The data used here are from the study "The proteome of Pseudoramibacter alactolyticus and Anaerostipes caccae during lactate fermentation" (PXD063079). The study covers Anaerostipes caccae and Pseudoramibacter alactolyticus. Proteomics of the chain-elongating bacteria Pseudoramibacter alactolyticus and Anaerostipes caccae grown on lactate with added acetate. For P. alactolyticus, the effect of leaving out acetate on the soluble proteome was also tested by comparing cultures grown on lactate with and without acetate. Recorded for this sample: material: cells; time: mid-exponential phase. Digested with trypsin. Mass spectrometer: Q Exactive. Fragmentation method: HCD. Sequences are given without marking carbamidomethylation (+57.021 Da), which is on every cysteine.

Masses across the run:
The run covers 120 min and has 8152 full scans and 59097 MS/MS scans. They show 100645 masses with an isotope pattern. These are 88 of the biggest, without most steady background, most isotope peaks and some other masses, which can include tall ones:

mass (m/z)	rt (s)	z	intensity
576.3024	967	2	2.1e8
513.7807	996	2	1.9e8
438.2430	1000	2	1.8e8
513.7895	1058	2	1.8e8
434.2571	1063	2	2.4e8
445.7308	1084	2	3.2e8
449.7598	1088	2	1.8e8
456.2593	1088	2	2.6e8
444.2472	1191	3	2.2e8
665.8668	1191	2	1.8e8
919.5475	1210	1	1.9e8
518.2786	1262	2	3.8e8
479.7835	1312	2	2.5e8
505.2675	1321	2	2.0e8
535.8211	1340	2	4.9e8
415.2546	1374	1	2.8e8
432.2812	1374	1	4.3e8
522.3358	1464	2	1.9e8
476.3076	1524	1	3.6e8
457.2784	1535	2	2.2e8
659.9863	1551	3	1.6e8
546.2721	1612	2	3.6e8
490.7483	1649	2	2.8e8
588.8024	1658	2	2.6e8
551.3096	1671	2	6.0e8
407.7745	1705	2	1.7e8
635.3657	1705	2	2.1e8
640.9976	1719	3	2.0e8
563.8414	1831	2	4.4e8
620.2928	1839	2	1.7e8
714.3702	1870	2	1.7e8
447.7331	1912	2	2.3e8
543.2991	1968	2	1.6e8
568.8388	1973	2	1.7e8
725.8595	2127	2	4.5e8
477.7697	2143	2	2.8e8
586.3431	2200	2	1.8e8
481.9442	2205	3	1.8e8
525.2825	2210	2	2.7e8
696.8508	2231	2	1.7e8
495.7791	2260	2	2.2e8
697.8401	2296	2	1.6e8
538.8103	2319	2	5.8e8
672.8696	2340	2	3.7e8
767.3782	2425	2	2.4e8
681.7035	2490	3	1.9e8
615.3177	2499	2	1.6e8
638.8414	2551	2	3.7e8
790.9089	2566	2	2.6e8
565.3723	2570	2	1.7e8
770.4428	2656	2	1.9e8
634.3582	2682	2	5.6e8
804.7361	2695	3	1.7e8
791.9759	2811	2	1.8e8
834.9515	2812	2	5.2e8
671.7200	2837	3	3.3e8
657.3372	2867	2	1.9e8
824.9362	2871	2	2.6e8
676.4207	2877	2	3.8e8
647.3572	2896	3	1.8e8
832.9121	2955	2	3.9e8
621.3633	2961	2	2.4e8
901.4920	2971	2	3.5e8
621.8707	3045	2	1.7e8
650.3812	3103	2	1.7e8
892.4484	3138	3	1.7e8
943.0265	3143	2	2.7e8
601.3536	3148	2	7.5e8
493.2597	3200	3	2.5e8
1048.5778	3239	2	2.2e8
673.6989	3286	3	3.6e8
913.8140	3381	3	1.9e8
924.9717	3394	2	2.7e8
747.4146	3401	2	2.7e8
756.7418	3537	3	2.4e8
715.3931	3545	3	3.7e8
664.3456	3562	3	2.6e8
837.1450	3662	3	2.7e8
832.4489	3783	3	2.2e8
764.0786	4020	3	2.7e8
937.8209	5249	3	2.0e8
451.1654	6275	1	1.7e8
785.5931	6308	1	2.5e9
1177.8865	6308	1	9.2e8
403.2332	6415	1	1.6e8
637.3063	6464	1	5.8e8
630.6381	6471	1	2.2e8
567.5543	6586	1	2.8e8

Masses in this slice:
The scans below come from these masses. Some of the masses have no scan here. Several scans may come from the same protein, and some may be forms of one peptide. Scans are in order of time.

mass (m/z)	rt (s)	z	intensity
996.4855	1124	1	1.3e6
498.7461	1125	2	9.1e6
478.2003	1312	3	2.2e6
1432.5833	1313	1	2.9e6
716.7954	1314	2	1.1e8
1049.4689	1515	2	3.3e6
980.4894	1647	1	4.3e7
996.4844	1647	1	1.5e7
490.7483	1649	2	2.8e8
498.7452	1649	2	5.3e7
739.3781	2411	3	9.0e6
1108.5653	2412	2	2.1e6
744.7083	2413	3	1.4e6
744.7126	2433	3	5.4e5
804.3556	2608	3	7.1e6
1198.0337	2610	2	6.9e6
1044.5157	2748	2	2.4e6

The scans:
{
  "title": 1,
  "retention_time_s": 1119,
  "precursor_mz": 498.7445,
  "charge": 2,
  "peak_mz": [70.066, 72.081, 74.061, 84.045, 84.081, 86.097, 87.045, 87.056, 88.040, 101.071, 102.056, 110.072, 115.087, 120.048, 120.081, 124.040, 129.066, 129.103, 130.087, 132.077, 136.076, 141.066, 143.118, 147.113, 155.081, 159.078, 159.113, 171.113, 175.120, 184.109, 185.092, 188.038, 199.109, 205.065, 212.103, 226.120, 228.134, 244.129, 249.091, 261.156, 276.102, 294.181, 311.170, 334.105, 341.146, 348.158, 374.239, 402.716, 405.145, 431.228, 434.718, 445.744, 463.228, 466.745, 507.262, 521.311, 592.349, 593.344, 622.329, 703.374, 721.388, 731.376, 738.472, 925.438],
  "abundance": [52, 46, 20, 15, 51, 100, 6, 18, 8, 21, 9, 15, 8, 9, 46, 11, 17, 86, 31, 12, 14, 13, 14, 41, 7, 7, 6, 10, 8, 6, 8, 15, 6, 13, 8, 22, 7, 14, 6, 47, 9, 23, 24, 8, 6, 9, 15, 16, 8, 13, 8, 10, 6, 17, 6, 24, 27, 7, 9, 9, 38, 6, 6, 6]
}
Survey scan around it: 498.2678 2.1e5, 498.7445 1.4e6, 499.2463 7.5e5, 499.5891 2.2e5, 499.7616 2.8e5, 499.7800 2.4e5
Candidates, best first:
#1 AGM[Oxidation]EAFLNK | 99%
Protein: short-chain-enoyl-CoA hydratase (crt, B0M9N3, Anaerostipes caccae)
Fragment matches: {"imm(E-H2O)": 84.045, "imm(K-NH3)": 84.081, "imm(L/I)": 86.097, "imm(N)": 87.056, "a2": 101.071, "imm(E)": 102.056, "imm(F)": 120.081, "b2": 129.066, "y1-H2O": 129.103, "y1-NH3": 130.087, "y1": 147.113, "int GM[Oxidation]": 205.065, "b3-CH4SO": 212.103, "int LN": 228.134, "y2-NH3": 244.129, "y2": 261.156, "b3": 276.102, "int GM[Oxidation]E": 334.105, "b4-CH4SO": 341.146, "int EAF": 348.158, "y3": 374.239, "y7-CH4SO^2": 402.716, "b4": 405.145, "y8-CH4SO^2": 431.228, "y7^2": 434.718, "y8^2": 463.228, "precursor-CH4SO^2": 466.745, "y4": 521.311, "y5": 592.349, "y6-H2O": 703.374, "y6": 721.388, "y8": 925.438}

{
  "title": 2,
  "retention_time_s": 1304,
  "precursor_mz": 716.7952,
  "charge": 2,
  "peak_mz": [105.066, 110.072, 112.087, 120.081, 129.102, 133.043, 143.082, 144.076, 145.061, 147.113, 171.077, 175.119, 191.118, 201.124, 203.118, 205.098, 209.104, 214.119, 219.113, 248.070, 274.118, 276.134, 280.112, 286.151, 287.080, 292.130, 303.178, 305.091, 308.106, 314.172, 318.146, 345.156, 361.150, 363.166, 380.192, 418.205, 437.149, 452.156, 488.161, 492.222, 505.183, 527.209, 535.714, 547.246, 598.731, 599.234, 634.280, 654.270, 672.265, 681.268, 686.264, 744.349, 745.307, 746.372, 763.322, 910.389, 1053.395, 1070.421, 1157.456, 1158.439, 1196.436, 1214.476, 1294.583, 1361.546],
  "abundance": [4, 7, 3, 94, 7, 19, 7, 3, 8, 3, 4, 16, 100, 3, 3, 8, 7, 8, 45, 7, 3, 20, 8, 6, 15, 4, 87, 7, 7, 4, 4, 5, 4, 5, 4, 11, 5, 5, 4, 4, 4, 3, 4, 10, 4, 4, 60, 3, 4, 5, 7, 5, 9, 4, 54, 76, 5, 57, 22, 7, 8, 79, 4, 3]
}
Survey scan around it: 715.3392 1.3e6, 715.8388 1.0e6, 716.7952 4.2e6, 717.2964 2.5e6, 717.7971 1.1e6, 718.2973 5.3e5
Candidates, best first:
#1 AFGSCFESEDQR | 99%
Protein: short-chain-enoyl-CoA hydratase (crt, B0M9N3, Anaerostipes caccae)
Fragment matches: {"imm(R-NH3)": 112.087, "imm(F)": 120.081, "imm(C(cam))": 133.043, "int GS": 145.061, "y1": 175.119, "a2": 191.118, "int FG": 205.098, "b2": 219.113, "int SC": 248.070, "int FGS-H2O": 274.118, "b3": 276.134, "int CF-CO": 280.112, "y2-NH3": 286.151, "int GSC-H2O": 287.080, "int FGS": 292.130, "y2": 303.178, "int GSC": 305.091, "int CF": 308.106, "b4-H2O": 345.156, "b4": 363.166, "y3": 418.205, "int CFE": 437.149, "int FGSC": 452.156, "b5-H2O": 505.183, "y8^2": 535.714, "y4": 547.246, "y10-H2O^2": 598.731, "y10-NH3^2": 599.234, "y5": 634.280, "y11-H2O^2": 672.265, "y6-H2O": 745.307, "y6": 763.322, "y7": 910.389, "y8-NH3": 1053.395, "y8": 1070.421, "y9": 1157.456, "y10": 1214.476, "y11": 1361.546}

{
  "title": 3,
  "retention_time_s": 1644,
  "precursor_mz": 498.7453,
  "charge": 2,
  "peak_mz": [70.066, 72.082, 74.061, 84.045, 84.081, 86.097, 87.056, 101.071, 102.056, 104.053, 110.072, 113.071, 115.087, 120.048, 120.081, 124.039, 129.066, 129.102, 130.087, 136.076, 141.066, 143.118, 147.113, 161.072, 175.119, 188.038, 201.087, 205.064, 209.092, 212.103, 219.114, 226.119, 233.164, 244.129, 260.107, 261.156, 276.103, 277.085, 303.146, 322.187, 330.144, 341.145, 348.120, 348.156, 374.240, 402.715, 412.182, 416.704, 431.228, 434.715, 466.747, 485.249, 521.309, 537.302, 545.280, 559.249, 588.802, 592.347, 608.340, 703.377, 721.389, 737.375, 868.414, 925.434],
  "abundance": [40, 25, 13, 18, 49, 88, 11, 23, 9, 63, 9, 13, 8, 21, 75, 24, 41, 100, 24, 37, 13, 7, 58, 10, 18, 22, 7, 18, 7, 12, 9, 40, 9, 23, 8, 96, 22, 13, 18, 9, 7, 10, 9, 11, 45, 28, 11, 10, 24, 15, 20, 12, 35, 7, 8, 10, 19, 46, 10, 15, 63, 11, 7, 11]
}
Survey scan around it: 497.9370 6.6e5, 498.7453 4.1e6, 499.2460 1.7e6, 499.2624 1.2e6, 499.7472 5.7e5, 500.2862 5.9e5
The same precursor as scan 1, but 9 min later. The peaks in common include that scan's b3, y1, y2, y3, y4, y5, y6 and y7^2.
Candidates, best first:
#1 AGM[Oxidation]EAFLNK | 99%
Protein: short-chain-enoyl-CoA hydratase (crt, B0M9N3, Anaerostipes caccae)
Fragment matches: {"imm(E-H2O)": 84.045, "imm(K-NH3)": 84.081, "imm(L/I)": 86.097, "imm(N)": 87.056, "a2": 101.071, "imm(E)": 102.056, "imm(M)": 104.053, "imm(F)": 120.081, "b2": 129.066, "y1-H2O": 129.102, "y1-NH3": 130.087, "y1": 147.113, "int EA": 201.087, "int GM[Oxidation]": 205.064, "b3-CH4SO": 212.103, "int AF": 219.114, "y2-NH3": 244.129, "y2": 261.156, "b3": 276.103, "int M[Oxidation]E": 277.085, "int EAF-H2O": 330.144, "b4-CH4SO": 341.145, "int M[Oxidation]EA": 348.120, "int EAF": 348.156, "y3": 374.240, "y7-CH4SO^2": 402.715, "b5-CH4SO": 412.182, "y7^2": 434.715, "precursor-CH4SO^2": 466.747, "y4": 521.309, "b6-CH4SO": 559.249, "y5": 592.347, "y6-H2O": 703.377, "y6": 721.389}

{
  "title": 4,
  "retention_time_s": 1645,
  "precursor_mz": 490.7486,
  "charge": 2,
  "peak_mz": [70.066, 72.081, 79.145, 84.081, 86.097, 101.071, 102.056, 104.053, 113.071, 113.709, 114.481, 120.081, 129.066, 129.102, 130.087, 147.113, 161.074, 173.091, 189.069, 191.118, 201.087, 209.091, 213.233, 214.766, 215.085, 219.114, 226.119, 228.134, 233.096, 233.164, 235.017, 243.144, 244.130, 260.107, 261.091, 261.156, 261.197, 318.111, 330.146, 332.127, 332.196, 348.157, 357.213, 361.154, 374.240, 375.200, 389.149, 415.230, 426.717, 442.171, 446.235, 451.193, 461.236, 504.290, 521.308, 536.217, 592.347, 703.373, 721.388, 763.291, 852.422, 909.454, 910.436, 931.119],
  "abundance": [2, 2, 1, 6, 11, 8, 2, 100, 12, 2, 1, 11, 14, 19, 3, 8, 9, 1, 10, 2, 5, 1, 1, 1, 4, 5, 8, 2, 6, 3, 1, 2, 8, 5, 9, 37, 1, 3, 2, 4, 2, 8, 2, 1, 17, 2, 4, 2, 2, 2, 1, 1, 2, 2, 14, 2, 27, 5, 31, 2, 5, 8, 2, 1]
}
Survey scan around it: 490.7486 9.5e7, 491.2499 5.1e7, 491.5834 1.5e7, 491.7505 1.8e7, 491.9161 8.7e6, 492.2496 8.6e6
Against scan 1, the neutral mass is about 15.99 Da lighter. The peaks in common include that scan's b2, y1, y2, y3, y4, y5 and y6. Shifted by that mass, divided by the ion's charge: that scan's b3 to 260.107, b4 to 389.149, y7^2 to 426.717, y8 to 909.454.
Candidates, best first:
#1 AGMEAFLNK | 99%
Protein: short-chain-enoyl-CoA hydratase (crt, B0M9N3, Anaerostipes caccae)
Fragment matches: {"imm(K-NH3)": 84.081, "imm(L/I)": 86.097, "a2": 101.071, "imm(E)": 102.056, "imm(M)": 104.053, "imm(F)": 120.081, "b2": 129.066, "y1-H2O": 129.102, "y1-NH3": 130.087, "y1": 147.113, "int GM-CO": 161.074, "int EA-CO": 173.091, "int GM": 189.069, "int AF-CO": 191.118, "int EA": 201.087, "int AF": 219.114, "int LN": 228.134, "int ME-CO": 233.096, "y2-H2O": 243.144, "y2-NH3": 244.130, "b3": 260.107, "int ME": 261.091, "y2": 261.156, "int GME": 318.111, "int EAF-H2O": 330.146, "int MEA": 332.127, "int AFL": 332.196, "int EAF": 348.157, "y3-NH3": 357.213, "a4": 361.154, "y3": 374.240, "b4": 389.149, "y7^2": 426.717, "b5-H2O": 442.171, "int EAFL": 461.236, "y4": 521.308, "y5": 592.347, "y6-H2O": 703.373, "y6": 721.388, "y7": 852.422, "y8": 909.454}

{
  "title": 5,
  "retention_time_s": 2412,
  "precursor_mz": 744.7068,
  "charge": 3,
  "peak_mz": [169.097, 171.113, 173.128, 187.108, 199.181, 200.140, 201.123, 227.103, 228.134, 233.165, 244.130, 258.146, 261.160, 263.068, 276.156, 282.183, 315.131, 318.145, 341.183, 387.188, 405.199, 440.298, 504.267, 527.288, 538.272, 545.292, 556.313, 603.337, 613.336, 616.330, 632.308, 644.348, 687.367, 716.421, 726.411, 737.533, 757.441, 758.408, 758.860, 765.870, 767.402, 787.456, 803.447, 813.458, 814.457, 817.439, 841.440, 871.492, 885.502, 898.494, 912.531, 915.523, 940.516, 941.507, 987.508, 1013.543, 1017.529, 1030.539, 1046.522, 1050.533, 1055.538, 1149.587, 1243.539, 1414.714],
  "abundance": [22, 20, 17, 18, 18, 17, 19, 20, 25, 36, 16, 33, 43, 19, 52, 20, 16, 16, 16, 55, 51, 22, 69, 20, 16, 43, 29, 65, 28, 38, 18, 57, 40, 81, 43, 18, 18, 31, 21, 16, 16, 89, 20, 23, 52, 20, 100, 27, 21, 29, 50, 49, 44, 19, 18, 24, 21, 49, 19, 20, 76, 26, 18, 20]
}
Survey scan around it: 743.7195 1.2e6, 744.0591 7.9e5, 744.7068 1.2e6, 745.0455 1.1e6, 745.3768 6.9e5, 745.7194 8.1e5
Candidates, best first:
#1 KAINEGLDVDM[Oxidation]DQAIVVEEK | 99%
Protein: short-chain-enoyl-CoA hydratase (crt, B0M9N3, Anaerostipes caccae)
Fragment matches: {"int GL": 171.113, "b2": 200.140, "int IN": 228.134, "y2-H2O": 258.146, "int DM[Oxidation]": 263.068, "y2": 276.156, "int DQA": 315.131, "y3-H2O": 387.188, "y3": 405.199, "y4": 504.267, "b5": 556.313, "y5": 603.337, "b6": 613.336, "y6": 716.421, "b7": 726.411, "b14^2": 758.860, "y7": 787.456, "b8": 841.440, "y8-NH3": 898.494, "y8": 915.523, "b9": 940.516, "y9": 1030.539, "b10": 1055.538}

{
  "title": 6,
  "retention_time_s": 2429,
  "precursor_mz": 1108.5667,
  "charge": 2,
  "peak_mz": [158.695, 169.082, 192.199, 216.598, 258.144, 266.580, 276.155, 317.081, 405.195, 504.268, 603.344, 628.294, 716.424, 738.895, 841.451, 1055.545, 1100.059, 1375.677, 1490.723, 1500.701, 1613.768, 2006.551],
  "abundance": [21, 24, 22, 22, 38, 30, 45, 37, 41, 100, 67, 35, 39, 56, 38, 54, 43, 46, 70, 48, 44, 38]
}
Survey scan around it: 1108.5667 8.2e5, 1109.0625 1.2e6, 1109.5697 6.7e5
Relative to scan 5, the neutral mass is about 15.98 Da lighter. Recurring here: scan 5's b8, b10, y2, y3, y4, y5 and y6.
Candidates, best first:
#1 KAINEGLDVDMDQAIVVEEK | 90%
Protein: short-chain-enoyl-CoA hydratase (crt, B0M9N3, Anaerostipes caccae)
Fragment matches: {"y2-H2O": 258.144, "y2": 276.155, "y3": 405.195, "y4": 504.268, "y5": 603.344, "y6": 716.424, "b8": 841.451, "b10": 1055.545, "precursor-NH3^2": 1100.059, "y12": 1375.677, "y13": 1490.723, "b14": 1500.701, "b15": 1613.768}

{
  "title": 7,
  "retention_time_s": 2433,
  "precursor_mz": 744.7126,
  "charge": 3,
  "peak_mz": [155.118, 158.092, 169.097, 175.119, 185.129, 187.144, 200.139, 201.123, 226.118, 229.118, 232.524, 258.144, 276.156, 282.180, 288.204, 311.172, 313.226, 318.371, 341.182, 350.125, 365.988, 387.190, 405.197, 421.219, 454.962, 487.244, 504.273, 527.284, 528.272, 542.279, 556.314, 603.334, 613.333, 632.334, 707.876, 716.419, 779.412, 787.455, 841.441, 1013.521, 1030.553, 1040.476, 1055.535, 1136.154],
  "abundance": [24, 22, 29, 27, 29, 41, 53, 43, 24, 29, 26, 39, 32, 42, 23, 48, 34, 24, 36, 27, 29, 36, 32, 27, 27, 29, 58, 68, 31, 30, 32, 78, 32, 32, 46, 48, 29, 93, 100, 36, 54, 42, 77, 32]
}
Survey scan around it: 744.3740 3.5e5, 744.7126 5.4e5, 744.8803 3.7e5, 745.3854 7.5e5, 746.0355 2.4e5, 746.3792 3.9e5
The same precursor as scan 5 and at about the same time. The peaks in common include scan 5's b10, y2, y3, y4, y5, y6, y7 and y9.
Candidates, best first:
#1 KAINEGLDVDM[Oxidation]DQAIVVEEK | 99%
Protein: short-chain-enoyl-CoA hydratase (crt, B0M9N3, Anaerostipes caccae)
Fragment matches: {"int AI": 185.129, "b2": 200.139, "int LD-CO": 201.123, "int LD": 229.118, "y2-H2O": 258.144, "y2": 276.156, "b3": 313.226, "y3-H2O": 387.190, "y3": 405.197, "b8^2": 421.219, "y4-NH3": 487.244, "y4": 504.273, "b10^2": 528.272, "b5": 556.314, "y5": 603.334, "b6": 613.333, "y6": 716.419, "y7": 787.455, "b8": 841.441, "y9-NH3": 1013.521, "y9": 1030.553, "b10": 1055.535}

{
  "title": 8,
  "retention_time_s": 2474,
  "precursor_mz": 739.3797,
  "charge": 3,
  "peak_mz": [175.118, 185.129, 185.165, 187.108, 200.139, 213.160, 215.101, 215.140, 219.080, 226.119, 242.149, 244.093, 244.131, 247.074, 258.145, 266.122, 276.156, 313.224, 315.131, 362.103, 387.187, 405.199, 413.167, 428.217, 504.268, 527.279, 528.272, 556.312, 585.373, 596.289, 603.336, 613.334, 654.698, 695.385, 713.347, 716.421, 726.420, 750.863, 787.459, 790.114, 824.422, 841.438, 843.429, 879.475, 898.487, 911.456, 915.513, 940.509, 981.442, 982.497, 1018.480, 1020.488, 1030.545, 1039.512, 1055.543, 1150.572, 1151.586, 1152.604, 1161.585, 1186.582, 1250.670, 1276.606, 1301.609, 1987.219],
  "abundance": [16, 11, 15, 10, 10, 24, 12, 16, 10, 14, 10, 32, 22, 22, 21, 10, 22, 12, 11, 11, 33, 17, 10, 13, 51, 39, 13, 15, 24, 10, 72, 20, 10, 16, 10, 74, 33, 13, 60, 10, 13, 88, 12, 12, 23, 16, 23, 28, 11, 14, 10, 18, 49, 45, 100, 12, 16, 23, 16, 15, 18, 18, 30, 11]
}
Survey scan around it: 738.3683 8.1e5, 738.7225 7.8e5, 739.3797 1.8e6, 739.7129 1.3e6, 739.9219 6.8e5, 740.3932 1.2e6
Same neutral mass as scan 6, at another charge. Shared peaks include scan 6's b8, b10, y2, y3, y4, y5 and y6.
Candidates, best first:
#1 KAINEGLDVDMDQAIVVEEK | 99%
Protein: short-chain-enoyl-CoA hydratase (crt, B0M9N3, Anaerostipes caccae)
Fragment matches: {"int AI": 185.129, "int IV-CO": 185.165, "int DV-CO": 187.108, "b2": 200.139, "int IV": 213.160, "int DV": 215.101, "int DM-CO": 219.080, "int NE": 244.093, "int DM": 247.074, "y2-H2O": 258.145, "y2": 276.156, "b3": 313.224, "int DQA": 315.131, "int DMD": 362.103, "y3-H2O": 387.187, "y3": 405.199, "int AINE": 428.217, "y4": 504.268, "b10^2": 528.272, "b5": 556.312, "y5": 603.336, "b6": 613.334, "y6": 716.421, "b7": 726.420, "b14^2": 750.863, "y7": 787.459, "b8-NH3": 824.422, "b8": 841.438, "y8-NH3": 898.487, "y8": 915.513, "b9": 940.509, "y9": 1030.545, "b10": 1055.543, "y10": 1161.585, "b11": 1186.582, "y11": 1276.606, "b12": 1301.609}

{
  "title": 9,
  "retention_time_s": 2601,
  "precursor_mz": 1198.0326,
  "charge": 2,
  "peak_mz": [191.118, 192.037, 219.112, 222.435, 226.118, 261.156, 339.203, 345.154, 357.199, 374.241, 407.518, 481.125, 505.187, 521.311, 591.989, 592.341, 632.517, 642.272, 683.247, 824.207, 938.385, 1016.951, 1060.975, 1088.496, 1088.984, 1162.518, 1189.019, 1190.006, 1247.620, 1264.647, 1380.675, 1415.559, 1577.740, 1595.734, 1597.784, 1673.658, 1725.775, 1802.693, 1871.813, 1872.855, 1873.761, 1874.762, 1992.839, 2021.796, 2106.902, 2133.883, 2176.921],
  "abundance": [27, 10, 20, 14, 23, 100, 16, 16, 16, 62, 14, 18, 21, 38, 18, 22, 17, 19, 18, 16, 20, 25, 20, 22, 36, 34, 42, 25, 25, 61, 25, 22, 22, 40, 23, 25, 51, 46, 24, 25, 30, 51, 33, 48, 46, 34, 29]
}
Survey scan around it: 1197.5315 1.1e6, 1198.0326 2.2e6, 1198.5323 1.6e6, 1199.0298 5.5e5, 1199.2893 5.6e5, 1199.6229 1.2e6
Candidates, best first:
#1 AFGSCFESEDQRAGMEAFLNK picked at isotope +1 | 90%
Protein: short-chain-enoyl-CoA hydratase (crt, B0M9N3, Anaerostipes caccae)
Fragment matches: {"a2": 191.118, "b2": 219.112, "y2": 261.156, "b4-H2O": 345.154, "y3": 374.241, "b5-H2O": 505.187, "y4": 521.311, "y5": 592.341, "y19^2": 1088.496, "precursor-NH3^2": 1189.019, "y11-NH3": 1247.620, "y11": 1264.647, "y14-H2O": 1577.740, "y14": 1595.734, "b15": 1673.658, "b16": 1802.693, "b17": 1873.761, "b17 iso1": 1874.762, "b19": 2133.883}

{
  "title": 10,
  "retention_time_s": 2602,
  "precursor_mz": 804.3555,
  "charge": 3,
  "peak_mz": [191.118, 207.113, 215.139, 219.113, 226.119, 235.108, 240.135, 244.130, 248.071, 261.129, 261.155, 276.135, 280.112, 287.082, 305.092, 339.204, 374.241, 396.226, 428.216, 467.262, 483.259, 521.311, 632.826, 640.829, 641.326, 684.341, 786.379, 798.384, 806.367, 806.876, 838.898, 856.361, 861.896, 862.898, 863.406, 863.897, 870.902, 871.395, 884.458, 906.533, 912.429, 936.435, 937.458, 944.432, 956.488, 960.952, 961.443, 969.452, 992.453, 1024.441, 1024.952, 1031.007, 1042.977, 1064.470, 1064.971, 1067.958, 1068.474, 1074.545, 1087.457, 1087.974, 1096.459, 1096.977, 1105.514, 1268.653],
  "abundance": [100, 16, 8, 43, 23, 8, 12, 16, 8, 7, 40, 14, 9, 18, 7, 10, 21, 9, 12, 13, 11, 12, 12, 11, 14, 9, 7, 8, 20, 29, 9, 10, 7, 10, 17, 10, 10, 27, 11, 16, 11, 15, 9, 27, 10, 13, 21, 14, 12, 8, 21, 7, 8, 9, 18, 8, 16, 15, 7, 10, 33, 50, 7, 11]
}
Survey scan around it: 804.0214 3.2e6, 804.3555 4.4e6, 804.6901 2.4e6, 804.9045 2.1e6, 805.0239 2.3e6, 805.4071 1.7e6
Candidates, best first:
#1 AFGSCFESEDQRAGM[Oxidation]EAFLNK picked at isotope +1 | 99%
Protein: short-chain-enoyl-CoA hydratase (crt, B0M9N3, Anaerostipes caccae)
Fragment matches: {"a2": 191.118, "b2": 219.113, "y2-NH3": 244.130, "y2": 261.155, "b3": 276.135, "int GSC-H2O": 287.082, "int GSC": 305.092, "y3": 374.241, "y4": 521.311, "y11^2": 640.829, "y11^2 iso1": 641.326, "y14^2": 806.367, "y14^2 iso1": 806.876, "y15-CH4SO^2": 838.898, "y15-H2O^2": 861.896, "y15^2": 870.902, "y16-CH4SO^2": 912.429, "y16^2": 944.432, "y17-CH4SO^2": 992.453, "y17^2": 1024.441, "y17^2 iso1": 1024.952, "y19-CH4SO^2": 1064.470, "y19-CH4SO^2 iso1": 1064.971, "y18^2": 1067.958, "y19-H2O^2": 1087.457, "y19-NH3^2": 1087.974, "y19^2": 1096.459}

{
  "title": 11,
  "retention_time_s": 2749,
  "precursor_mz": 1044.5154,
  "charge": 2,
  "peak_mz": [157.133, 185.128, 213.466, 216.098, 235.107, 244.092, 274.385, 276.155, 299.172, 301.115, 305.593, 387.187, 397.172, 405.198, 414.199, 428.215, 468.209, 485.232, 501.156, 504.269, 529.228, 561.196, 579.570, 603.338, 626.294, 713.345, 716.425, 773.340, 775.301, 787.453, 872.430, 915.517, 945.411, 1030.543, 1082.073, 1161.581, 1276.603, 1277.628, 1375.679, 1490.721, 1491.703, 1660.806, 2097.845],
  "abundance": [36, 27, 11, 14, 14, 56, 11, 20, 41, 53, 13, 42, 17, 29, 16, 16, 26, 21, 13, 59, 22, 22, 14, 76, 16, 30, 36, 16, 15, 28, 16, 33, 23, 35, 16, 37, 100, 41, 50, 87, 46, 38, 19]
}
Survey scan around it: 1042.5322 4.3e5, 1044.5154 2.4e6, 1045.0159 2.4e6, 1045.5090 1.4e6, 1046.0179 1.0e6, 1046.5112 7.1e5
Compared with scan 8, this peptide measures about 128.10 Da lighter. Shared peaks include scan 8's y4, y5, y6, y7, y8, y9, y10 and y11. Shifted by that mass: scan 8's b3 to 185.128 (b2 here), b5 to 428.215 (b4 here), b6 to 485.232 (b5 here), b8 to 713.345 (b7 here).
Candidates, best first:
#1 AINEGLDVDMDQAIVVEEK | 99%
Protein: short-chain-enoyl-CoA hydratase (crt, B0M9N3, Anaerostipes caccae)
Fragment matches: {"a2": 157.133, "b2": 185.128, "int NE-CO": 216.098, "int NE": 244.092, "y2": 276.155, "b3": 299.172, "int NEG": 301.115, "y3-H2O": 387.187, "y3": 405.198, "int INEG": 414.199, "b4": 428.215, "b5-NH3": 468.209, "b5": 485.232, "y4": 504.269, "y5": 603.338, "b7": 713.345, "y6": 716.425, "y7": 787.453, "y8": 915.517, "y9": 1030.543, "y10": 1161.581, "y11": 1276.603, "y12": 1375.679, "y13": 1490.721, "y15": 1660.806}

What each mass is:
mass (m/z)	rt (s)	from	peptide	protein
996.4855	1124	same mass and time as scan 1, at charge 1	AGM[Oxidation]EAFLNK	crt
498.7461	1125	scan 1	AGM[Oxidation]EAFLNK	crt
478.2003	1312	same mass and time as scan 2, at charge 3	AFGSCFESEDQR	crt
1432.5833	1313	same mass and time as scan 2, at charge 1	AFGSCFESEDQR	crt
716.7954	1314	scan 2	AFGSCFESEDQR	crt
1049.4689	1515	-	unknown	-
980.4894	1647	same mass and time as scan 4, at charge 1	AGMEAFLNK	crt
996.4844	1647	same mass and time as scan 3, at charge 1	AGM[Oxidation]EAFLNK	crt
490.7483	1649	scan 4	AGMEAFLNK	crt
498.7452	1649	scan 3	AGM[Oxidation]EAFLNK	crt
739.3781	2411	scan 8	KAINEGLDVDMDQAIVVEEK	crt
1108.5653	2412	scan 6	KAINEGLDVDMDQAIVVEEK	crt
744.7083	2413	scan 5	KAINEGLDVDM[Oxidation]DQAIVVEEK	crt
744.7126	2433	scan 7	KAINEGLDVDM[Oxidation]DQAIVVEEK	crt
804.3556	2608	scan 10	AFGSCFESEDQRAGM[Oxidation]EAFLNK picked at isotope +1	crt
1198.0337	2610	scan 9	AFGSCFESEDQRAGMEAFLNK picked at isotope +1	crt
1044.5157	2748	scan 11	AINEGLDVDMDQAIVVEEK	crt

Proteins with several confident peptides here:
- Scans 1, 2, 3, 4, 5, 6, 7, 8, 9, 10 and 11: 5 peptides of short-chain-enoyl-CoA hydratase (crt, B0M9N3, Anaerostipes caccae). These scans cover residues 209-249 of its 258 residues.